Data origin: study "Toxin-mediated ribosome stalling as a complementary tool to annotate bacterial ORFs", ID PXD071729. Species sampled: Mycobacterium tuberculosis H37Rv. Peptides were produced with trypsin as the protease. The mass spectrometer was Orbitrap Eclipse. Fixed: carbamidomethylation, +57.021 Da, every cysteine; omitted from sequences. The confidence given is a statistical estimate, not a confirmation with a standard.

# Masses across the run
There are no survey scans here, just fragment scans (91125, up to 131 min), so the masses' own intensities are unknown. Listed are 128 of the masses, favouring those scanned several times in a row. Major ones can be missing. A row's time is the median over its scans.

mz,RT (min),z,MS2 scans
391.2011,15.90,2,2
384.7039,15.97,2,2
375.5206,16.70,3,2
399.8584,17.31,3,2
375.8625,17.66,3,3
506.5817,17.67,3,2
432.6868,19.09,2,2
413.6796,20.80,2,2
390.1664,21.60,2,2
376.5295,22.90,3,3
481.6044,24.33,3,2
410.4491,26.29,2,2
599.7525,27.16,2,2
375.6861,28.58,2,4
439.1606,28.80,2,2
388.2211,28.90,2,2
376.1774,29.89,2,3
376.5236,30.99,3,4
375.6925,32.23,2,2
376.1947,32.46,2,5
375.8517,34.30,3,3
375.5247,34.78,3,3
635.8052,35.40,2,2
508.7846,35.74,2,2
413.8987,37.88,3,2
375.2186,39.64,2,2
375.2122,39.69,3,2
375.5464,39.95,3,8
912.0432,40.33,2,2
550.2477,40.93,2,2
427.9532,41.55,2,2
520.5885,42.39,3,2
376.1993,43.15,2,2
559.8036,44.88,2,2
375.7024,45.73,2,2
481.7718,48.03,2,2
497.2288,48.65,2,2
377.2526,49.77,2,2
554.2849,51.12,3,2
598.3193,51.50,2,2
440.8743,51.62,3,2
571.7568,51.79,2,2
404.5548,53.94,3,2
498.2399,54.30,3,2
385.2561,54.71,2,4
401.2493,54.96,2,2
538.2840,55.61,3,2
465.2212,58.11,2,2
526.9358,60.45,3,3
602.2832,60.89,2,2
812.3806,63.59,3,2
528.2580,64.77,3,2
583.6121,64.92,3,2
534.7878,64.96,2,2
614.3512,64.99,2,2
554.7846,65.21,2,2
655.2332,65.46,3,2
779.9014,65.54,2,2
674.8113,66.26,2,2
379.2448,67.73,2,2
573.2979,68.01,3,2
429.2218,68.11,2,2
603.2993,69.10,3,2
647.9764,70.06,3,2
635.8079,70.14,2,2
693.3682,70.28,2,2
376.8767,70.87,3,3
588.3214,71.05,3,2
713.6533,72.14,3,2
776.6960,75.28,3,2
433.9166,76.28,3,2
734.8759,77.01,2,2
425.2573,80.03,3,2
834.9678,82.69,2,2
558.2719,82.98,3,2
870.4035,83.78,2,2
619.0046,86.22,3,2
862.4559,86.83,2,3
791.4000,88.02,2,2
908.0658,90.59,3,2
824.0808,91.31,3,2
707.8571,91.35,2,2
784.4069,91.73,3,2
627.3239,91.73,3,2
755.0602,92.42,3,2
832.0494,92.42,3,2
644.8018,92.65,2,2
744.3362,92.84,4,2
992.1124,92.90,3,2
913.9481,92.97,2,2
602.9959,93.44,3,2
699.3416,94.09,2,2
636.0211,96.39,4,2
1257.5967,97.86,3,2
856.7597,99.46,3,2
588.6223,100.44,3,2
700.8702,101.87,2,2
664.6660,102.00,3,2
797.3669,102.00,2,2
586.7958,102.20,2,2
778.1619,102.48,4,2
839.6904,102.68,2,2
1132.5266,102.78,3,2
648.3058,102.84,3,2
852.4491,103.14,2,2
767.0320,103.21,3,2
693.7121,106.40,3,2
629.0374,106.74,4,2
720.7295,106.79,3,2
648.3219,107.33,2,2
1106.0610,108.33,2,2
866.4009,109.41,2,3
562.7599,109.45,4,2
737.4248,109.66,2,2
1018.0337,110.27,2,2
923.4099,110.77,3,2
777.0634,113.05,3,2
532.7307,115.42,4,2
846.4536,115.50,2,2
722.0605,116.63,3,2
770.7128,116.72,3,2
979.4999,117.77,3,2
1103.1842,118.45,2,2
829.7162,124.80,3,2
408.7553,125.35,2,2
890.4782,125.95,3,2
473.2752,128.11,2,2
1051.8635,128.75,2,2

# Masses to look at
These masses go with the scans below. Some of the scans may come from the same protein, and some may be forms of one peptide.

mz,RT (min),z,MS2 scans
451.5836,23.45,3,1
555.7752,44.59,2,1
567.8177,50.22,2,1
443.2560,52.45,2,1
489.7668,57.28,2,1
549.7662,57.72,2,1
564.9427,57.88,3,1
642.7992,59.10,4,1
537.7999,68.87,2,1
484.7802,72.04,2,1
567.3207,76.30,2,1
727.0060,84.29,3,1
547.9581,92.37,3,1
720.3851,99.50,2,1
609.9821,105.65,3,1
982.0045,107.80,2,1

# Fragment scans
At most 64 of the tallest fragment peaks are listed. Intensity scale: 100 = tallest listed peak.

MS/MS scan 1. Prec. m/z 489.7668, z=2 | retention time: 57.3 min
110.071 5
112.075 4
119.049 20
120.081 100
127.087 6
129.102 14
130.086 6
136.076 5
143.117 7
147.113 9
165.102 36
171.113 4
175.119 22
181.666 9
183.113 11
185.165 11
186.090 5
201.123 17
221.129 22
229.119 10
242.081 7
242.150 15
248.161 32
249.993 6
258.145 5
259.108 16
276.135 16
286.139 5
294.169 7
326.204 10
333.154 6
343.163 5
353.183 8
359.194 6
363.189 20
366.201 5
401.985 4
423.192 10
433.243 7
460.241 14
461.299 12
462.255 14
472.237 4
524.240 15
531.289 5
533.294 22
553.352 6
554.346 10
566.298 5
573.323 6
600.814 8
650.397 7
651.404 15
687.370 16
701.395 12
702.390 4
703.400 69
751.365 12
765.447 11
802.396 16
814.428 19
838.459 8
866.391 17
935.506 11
Candidates, best first:
* FQGLAVDTK - confident
Source protein: Probable CDP-diacylglycerol pyrophosphatase (cdh, P9WPG9)
Fragment annotation: {"120.081": "imm F", "129.102": "y1-H2O", "130.086": "y1-NH3", "147.113": "y1", "242.150": "GLA internal", "248.161": "y2", "258.145": "y5-H2O^2", "259.108": "b2-NH3", "276.135": "b2", "286.139": "AVD internal", "333.154": "b3", "363.189": "y3", "462.255": "y4", "533.294": "y5", "703.400": "y7", "814.428": "y8-NH3"}

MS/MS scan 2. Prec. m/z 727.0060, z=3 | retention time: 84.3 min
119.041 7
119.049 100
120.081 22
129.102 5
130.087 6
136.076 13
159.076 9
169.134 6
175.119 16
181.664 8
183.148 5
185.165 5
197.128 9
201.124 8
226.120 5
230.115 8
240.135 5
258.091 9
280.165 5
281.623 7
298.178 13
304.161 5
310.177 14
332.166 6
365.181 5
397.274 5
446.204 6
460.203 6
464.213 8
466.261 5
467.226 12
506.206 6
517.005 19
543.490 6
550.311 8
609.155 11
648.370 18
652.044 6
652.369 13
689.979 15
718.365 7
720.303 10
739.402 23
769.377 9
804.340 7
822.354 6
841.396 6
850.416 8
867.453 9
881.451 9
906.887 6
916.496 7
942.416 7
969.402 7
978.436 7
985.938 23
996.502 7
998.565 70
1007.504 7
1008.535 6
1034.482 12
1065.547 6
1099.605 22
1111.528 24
Candidates, best first:
* TGAYAPCTFVDEQSGTALYK - confident
Source protein: Probable CDP-diacylglycerol pyrophosphatase (cdh, P9WPG9)
Fragment annotation: {"120.081": "imm F", "129.102": "y1-H2O", "130.087": "y1-NH3", "136.076": "imm Y", "159.076": "b2", "230.115": "b3", "298.178": "y5^2", "310.177": "y2", "446.204": "b5-H2O", "464.213": "b5", "506.206": "PCTF internal", "652.369": "y6", "720.303": "PCTFVD internal", "739.402": "y7", "804.340": "b8-H2O", "822.354": "b8", "867.453": "y8", "969.402": "b9", "996.502": "y9", "1111.528": "y10"}

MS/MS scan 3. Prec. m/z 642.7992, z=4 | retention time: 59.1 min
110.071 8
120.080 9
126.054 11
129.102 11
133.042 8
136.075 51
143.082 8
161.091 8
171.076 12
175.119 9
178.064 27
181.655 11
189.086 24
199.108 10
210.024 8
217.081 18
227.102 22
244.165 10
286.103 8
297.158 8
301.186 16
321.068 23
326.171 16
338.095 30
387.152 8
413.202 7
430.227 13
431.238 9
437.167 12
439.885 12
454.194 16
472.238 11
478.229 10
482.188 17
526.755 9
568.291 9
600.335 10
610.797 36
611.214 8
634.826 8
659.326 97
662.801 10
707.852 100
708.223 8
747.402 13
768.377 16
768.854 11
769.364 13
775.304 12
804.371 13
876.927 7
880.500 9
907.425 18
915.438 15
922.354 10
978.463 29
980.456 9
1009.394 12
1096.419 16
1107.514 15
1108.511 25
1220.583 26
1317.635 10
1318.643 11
Candidates, best first:
* SESTPEVSSSYPPPAHFAEHANAR - fairly confident
Source protein: Acetyl-coenzyme A synthetase (acsA, P9WQD1)
Fragment annotation: {"110.071": "imm H", "120.080": "imm F", "136.075": "imm Y", "175.119": "y1", "189.086": "a2", "199.108": "TP internal", "217.081": "b2", "227.102": "PE internal", "286.103": "b3-H2O", "326.171": "PEV internal", "387.152": "b4-H2O", "413.202": "PEVS internal", "431.238": "y4", "439.885": "y12^3", "472.238": "y13^3", "526.755": "y9^2", "568.291": "y5", "610.797": "y11^2", "659.326": "y12^2", "707.852": "y13^2", "768.377": "y7", "915.438": "y8", "1220.583": "y11", "1317.635": "y12", "1318.643": "y12 M+1"}

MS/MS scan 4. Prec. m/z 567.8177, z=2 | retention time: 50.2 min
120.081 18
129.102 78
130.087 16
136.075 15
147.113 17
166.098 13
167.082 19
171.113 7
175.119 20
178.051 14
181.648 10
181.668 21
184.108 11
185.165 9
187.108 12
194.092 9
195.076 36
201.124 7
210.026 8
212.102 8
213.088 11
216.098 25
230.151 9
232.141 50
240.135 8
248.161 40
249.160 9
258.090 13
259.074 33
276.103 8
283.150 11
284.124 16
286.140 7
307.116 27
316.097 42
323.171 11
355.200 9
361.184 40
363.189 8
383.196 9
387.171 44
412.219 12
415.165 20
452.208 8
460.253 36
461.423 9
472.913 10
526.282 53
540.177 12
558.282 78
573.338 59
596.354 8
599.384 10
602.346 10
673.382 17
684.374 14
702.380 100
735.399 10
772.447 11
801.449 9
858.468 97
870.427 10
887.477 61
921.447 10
Relative to scan 1, this peptide measures about 156.10 Da heavier. Recurring here: that scan's y1, y2 and y3.
Candidates, best first:
* RFQGLAVDTK - fairly confident
Source protein: Probable CDP-diacylglycerol pyrophosphatase (cdh, P9WPG9)
Fragment annotation: {"120.081": "imm F", "129.102": "y1-H2O", "130.087": "y1-NH3", "147.113": "y1", "230.151": "y2-H2O", "248.161": "y2", "363.189": "y3", "602.346": "b5", "673.382": "b6", "772.447": "b7", "887.477": "b8"}
Likely also present: QM[Oxidation]GVELVEGR, 2+, precursor 567.28. Ions: y1 175.119, y2 232.141, b2 276.103, y3 361.184, y4 460.253, y5 573.338, y6 702.380, y7 801.449, y8 858.468

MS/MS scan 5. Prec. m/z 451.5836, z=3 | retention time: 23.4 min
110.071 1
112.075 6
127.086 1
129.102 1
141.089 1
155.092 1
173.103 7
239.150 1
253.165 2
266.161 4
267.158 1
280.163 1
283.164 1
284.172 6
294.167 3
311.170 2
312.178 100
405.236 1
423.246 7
Candidates, best first: unidentified

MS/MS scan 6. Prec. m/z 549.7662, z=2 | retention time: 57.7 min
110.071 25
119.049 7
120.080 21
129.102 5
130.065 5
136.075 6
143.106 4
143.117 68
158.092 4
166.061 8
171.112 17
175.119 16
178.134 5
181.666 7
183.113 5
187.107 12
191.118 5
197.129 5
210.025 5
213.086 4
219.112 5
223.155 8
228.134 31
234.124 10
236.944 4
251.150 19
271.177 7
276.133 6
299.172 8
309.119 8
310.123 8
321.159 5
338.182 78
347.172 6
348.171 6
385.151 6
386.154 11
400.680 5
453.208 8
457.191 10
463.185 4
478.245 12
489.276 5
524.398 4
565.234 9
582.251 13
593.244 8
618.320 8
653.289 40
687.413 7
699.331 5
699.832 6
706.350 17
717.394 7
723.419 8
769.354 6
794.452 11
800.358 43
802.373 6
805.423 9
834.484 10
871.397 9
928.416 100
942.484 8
Candidates, best first:
* AVGAFAEDYR - confident
Source protein: Uncharacterized protein Rv2574 (Rv2574, P9WL87)
Fragment annotation: {"120.080": "imm F", "136.075": "imm Y", "143.117": "a2", "158.092": "y1-NH3", "171.112": "b2", "175.119": "y1", "191.118": "AF-CO internal", "219.112": "AF internal", "228.134": "b3", "271.177": "a4", "276.133": "GAF internal", "299.172": "b4", "321.159": "y2-NH3", "338.182": "y2", "347.172": "GAFA internal", "400.680": "y6^2", "453.208": "y3", "463.185": "FAED internal", "582.251": "y4", "653.289": "y5", "800.358": "y6", "871.397": "y7", "928.416": "y8"}
Likely also present: LHPDDQHVIDAMTR, 3+, precursor 549.94. Ions: b2 251.150, y4 478.245, y6 706.350, y7 805.423, y8 942.484

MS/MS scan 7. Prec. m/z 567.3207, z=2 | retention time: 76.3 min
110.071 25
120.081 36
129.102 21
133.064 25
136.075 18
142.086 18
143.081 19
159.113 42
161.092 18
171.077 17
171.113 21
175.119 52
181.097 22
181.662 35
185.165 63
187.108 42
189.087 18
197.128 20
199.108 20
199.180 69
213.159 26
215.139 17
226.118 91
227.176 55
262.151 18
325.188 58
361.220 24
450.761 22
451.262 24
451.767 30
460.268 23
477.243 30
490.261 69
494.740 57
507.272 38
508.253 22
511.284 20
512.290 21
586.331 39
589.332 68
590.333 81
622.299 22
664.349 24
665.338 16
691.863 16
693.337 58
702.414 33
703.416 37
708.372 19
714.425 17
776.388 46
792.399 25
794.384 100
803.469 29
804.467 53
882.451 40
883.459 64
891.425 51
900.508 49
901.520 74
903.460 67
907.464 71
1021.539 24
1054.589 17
Candidates, best first:
* LLITADGQFR - confident
Source protein: Acetyl-coenzyme A synthetase (acsA, P9WQD1)
Fragment annotation: {"120.081": "imm F", "175.119": "y1", "199.180": "a2", "227.176": "b2", "507.272": "y4", "622.299": "y5", "693.337": "y6", "794.384": "y7", "907.464": "y8"}

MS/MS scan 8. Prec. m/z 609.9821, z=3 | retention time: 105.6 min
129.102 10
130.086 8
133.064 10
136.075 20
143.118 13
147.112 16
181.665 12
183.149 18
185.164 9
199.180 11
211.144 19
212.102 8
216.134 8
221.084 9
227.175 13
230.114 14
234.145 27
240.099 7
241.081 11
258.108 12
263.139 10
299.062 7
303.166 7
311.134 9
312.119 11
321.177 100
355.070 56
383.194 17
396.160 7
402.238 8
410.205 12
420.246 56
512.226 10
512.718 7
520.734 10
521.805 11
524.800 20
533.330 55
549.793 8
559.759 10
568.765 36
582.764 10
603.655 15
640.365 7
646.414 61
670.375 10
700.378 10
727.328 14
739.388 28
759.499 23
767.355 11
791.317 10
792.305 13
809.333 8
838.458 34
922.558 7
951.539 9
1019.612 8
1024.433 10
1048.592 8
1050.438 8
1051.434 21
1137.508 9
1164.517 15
Candidates, best first: no reliable match

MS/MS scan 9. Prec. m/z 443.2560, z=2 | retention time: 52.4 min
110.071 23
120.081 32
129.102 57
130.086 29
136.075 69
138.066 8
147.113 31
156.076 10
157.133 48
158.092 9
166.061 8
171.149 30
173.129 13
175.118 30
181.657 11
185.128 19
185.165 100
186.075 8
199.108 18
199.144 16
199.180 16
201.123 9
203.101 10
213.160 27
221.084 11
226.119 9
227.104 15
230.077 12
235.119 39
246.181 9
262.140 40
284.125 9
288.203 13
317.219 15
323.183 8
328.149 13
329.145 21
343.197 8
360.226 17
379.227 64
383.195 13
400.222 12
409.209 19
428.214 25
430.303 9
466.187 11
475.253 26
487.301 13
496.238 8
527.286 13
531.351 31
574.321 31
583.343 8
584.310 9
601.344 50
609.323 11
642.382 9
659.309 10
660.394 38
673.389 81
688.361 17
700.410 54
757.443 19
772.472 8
Candidates, best first:
* GAPETLGLK - confident
Source protein: Uncharacterized protein Rv0048c (Rv0048c, P9WM87) (or a close relative)
Fragment annotation: {"129.102": "y1-H2O", "130.086": "y1-NH3", "147.113": "y1", "226.119": "b3", "317.219": "y3", "379.227": "y7^2", "430.303": "y4", "531.351": "y5", "642.382": "y6-H2O", "660.394": "y6", "757.443": "y7"}
Likely also present: LVVVDNVK, 2+, precursor 443.27. Ions: b2 213.160, y2 246.181, y3 360.226, y4 475.253, y5 574.321, y6 673.389

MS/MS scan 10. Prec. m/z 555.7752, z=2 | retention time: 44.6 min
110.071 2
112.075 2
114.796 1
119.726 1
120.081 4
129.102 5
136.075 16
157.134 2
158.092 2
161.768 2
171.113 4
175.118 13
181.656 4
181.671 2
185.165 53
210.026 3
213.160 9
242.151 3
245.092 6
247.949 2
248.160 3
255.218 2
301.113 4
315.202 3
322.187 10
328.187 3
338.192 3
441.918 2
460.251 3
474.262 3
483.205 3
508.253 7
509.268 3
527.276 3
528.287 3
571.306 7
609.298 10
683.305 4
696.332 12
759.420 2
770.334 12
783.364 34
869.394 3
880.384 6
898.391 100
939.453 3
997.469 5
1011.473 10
Candidates, best first:
* VIDSSTGEFR - confident
Source protein: Uncharacterized protein Rv1363c (Rv1363c, P9WLZ9)
Fragment annotation: {"120.081": "imm F", "158.092": "y1-NH3", "175.118": "y1", "185.165": "a2", "213.160": "b2", "322.187": "y2", "328.187": "b3", "508.253": "y4", "609.298": "y5", "696.332": "y6", "783.364": "y7", "880.384": "y8-H2O", "898.391": "y8", "1011.473": "y9"}

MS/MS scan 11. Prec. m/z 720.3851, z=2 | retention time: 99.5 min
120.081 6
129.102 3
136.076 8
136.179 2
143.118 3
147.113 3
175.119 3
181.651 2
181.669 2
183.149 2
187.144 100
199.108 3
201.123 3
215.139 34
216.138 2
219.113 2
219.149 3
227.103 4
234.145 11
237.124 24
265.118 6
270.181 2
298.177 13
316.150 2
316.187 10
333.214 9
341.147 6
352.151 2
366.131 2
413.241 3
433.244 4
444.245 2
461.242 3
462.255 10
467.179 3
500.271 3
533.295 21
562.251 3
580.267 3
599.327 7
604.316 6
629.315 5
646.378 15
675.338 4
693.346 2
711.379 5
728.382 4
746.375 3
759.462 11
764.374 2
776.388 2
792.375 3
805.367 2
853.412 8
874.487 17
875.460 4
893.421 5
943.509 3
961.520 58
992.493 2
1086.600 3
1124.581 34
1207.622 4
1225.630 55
Candidates, best first:
* TLTYSDLLAEVSK - confident
Source protein: Acetyl-coenzyme A synthetase (acsA, P9WQD1)
Fragment annotation: {"129.102": "y1-H2O", "136.076": "imm Y", "147.113": "y1", "187.144": "a2", "215.139": "b2", "234.145": "y2", "237.124": "TY-CO internal", "265.118": "TY internal", "298.177": "b3-H2O", "316.150": "SDL internal", "316.187": "b3", "333.214": "y3", "352.151": "TYS internal", "366.131": "YSD internal", "413.241": "DLLA internal", "444.245": "y4-H2O", "461.242": "b4-H2O", "462.255": "y4", "467.179": "TYSD internal", "533.295": "y5", "604.316": "y11-H2O^2", "646.378": "y6", "711.379": "precursor-H2O^2", "759.462": "y7", "776.388": "b7-H2O", "874.487": "y8", "943.509": "y9-H2O", "961.520": "y9", "1124.581": "y10", "1207.622": "y11-H2O", "1225.630": "y11"}

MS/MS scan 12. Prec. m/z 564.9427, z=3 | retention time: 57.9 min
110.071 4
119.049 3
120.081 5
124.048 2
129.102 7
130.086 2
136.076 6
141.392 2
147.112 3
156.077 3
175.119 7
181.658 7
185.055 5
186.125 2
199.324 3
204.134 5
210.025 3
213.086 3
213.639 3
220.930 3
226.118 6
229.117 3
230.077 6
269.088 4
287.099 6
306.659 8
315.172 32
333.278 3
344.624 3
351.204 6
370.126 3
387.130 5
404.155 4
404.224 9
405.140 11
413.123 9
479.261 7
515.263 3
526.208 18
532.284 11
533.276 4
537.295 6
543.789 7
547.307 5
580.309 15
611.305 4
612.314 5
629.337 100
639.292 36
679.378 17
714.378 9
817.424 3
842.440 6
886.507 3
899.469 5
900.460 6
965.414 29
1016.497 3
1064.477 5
Candidates, best first:
* CDHLLPDGGVPQTQR - confident
Source protein: Cysteine dioxygenase (Rv1065, O53413)
Fragment annotation: {"110.071": "imm H", "175.119": "y1", "213.086": "PD internal", "226.118": "PQ internal", "306.659": "y5-NH3^2", "315.172": "y5^2", "404.224": "y3", "413.123": "b3", "526.208": "b4", "532.284": "y4", "612.314": "y5-NH3", "629.337": "y5", "639.292": "b5", "842.440": "y8", "965.414": "b9", "1064.477": "b10"}
Likely also present: DNGYVTGAFGK, 2+, precursor 564.77. Ions: y1 147.112, y2 204.134, b2 230.077, b3 287.099, y3 351.204, y5 479.261, y6 580.309, y7 679.378

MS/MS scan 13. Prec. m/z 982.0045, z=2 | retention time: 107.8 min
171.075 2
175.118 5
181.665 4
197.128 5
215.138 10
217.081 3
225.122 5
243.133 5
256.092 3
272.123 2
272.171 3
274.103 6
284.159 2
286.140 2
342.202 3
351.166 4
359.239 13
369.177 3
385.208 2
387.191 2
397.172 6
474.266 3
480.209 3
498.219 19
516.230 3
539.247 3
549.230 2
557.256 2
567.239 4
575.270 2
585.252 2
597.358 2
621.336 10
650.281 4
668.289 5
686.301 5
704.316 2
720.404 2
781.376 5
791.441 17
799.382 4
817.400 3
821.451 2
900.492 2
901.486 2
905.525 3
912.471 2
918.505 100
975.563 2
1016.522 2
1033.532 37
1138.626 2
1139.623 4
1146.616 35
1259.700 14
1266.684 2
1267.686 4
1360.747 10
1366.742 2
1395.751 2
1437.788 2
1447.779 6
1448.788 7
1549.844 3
Candidates, best first:
* ELGDTSTLLDPTVFDAIR - confident
Source protein: Acetyl-coenzyme A synthetase (acsA, P9WQD1)
Fragment annotation: {"175.118": "y1", "215.138": "a2", "217.081": "DT internal", "225.122": "b2-H2O", "243.133": "b2", "256.092": "GDT-H2O internal", "274.103": "GDT internal", "286.140": "LGD internal", "359.239": "y3", "397.172": "b4-H2O", "474.266": "y4", "498.219": "b5-H2O", "516.230": "b5", "585.252": "b6-H2O", "621.336": "y5", "686.301": "b7-H2O", "704.316": "b7", "720.404": "y6", "799.382": "b8-H2O", "817.400": "b8", "821.451": "y7", "900.492": "y8-H2O", "901.486": "y8-NH3", "912.471": "b9-H2O", "918.505": "y8", "1033.532": "y9", "1146.616": "y10", "1259.700": "y11", "1360.747": "y12", "1447.779": "y13", "1448.788": "y13 M+1"}
Likely also present: ELVLAAVQYALPPVPEPR, 2+, precursor 981.56. Ions: y2 272.171, b3 342.202, b6 597.358, y7 791.441, y9 975.563, y10 1138.626, y11 1266.684

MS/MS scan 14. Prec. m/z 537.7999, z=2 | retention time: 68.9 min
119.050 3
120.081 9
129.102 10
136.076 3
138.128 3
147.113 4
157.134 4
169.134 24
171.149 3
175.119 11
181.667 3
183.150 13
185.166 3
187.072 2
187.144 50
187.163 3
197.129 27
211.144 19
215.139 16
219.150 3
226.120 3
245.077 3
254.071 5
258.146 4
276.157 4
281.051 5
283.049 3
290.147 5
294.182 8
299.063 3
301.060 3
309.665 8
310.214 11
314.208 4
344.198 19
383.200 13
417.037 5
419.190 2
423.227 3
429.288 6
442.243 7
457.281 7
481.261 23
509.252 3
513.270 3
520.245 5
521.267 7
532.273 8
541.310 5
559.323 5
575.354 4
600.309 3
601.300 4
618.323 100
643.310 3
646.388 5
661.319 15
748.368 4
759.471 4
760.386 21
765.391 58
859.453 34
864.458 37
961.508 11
Candidates, best first:
* LPVFPSATSR - confident
Source protein: ESX-5 secretion system protein EccD5 (eccD5, P9WNP9)
Fragment annotation: {"120.081": "imm F", "169.134": "PV-CO internal", "175.119": "y1", "183.150": "a2", "197.129": "PV internal", "211.144": "b2", "309.665": "y6^2", "310.214": "b3", "344.198": "PVF internal", "383.200": "y7^2", "429.288": "a4", "457.281": "b4", "481.261": "y9^2", "521.267": "y5", "600.309": "y6-H2O", "601.300": "y6-NH3", "618.323": "y6", "748.368": "y7-NH3", "765.391": "y7", "864.458": "y8", "961.508": "y9"}

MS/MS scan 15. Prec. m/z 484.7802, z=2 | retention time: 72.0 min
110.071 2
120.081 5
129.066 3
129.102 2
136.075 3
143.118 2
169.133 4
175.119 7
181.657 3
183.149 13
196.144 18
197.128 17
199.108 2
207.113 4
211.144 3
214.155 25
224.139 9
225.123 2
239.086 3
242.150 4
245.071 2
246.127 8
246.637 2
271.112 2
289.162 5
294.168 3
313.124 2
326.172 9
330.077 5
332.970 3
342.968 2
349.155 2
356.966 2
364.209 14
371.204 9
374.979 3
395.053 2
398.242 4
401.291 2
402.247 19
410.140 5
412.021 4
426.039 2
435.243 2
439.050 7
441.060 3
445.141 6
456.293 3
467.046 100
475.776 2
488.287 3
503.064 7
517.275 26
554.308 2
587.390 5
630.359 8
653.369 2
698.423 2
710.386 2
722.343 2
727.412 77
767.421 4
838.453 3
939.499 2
Candidates, best first:
* QLPIDLGGR - confident
Source protein: Probable CDP-diacylglycerol pyrophosphatase (cdh, P9WPG9)
Fragment annotation: {"175.119": "y1", "214.155": "a2", "224.139": "b2-H2O", "225.123": "b2-NH3", "242.150": "b2", "289.162": "y3", "326.172": "PID internal", "364.209": "y7^2", "402.247": "y4", "475.776": "precursor-H2O^2", "517.275": "y5", "630.359": "y6", "710.386": "y7-NH3", "727.412": "y7"}
Likely also present: CIAGLTANVEHLR, 3+, precursor 485.26. Ions: y4 554.308, y6 767.421, y7 838.453, y8 939.499

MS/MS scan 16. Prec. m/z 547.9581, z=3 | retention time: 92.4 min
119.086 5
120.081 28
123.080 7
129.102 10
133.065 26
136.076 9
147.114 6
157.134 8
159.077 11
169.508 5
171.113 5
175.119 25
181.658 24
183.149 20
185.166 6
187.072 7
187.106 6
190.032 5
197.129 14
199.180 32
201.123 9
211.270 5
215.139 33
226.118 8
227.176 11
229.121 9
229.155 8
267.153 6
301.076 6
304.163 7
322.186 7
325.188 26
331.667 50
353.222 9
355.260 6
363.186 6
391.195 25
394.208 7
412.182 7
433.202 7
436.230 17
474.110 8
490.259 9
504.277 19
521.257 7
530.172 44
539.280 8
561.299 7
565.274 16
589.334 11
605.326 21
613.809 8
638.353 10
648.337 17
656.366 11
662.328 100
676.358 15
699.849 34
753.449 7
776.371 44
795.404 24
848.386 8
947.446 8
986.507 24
Candidates, best first:
* LLGSVGEPINPEAW[Trp->Kynurenin]R - fairly confident
Source protein: Acetyl-coenzyme A synthetase (acsA, P9WQD1)
Fragment annotation: {"175.119": "y1", "199.180": "a2", "227.176": "b2", "325.188": "PIN internal", "331.667": "y5^2", "353.222": "b4-H2O", "412.182": "NPEA internal", "436.230": "y3", "565.274": "y4", "638.353": "b7-H2O", "656.366": "b7", "662.328": "y5", "776.371": "y6", "986.507": "y8"}

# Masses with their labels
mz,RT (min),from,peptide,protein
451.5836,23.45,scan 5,unknown,-
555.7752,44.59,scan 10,VIDSSTGEFR,Rv1363c
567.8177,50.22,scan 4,RFQGLAVDTK,cdh
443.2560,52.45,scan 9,GAPETLGLK,Rv0048c (or a close relative)
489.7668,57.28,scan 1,FQGLAVDTK,cdh
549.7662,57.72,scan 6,AVGAFAEDYR,Rv2574
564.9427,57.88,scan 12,CDHLLPDGGVPQTQR,Cysteine dioxygenase (O53413)
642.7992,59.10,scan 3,SESTPEVSSSYPPPAHFAEHANAR,acsA
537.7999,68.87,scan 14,LPVFPSATSR,eccD5
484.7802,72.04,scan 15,QLPIDLGGR,cdh
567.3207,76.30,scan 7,LLITADGQFR,acsA
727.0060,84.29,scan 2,TGAYAPCTFVDEQSGTALYK,cdh
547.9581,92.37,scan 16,LLGSVGEPINPEAW[Trp->Kynurenin]R,acsA
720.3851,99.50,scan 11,TLTYSDLLAEVSK,acsA
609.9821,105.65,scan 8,unknown,-
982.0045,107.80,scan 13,ELGDTSTLLDPTVFDAIR,acsA

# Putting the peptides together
- Scans 1, 2, 4 and 15: 4 peptides of Probable CDP-diacylglycerol pyrophosphatase (cdh, P9WPG9). These scans cover residues 59-78 and 177-195 of its 260 residues.
- Scans 3, 7, 11, 13 and 16: 5 peptides of Acetyl-coenzyme A synthetase (acsA, P9WQD1). These scans cover residues 2-25, 106-118, 181-190, 382-396 and 631-648 of its 651 residues.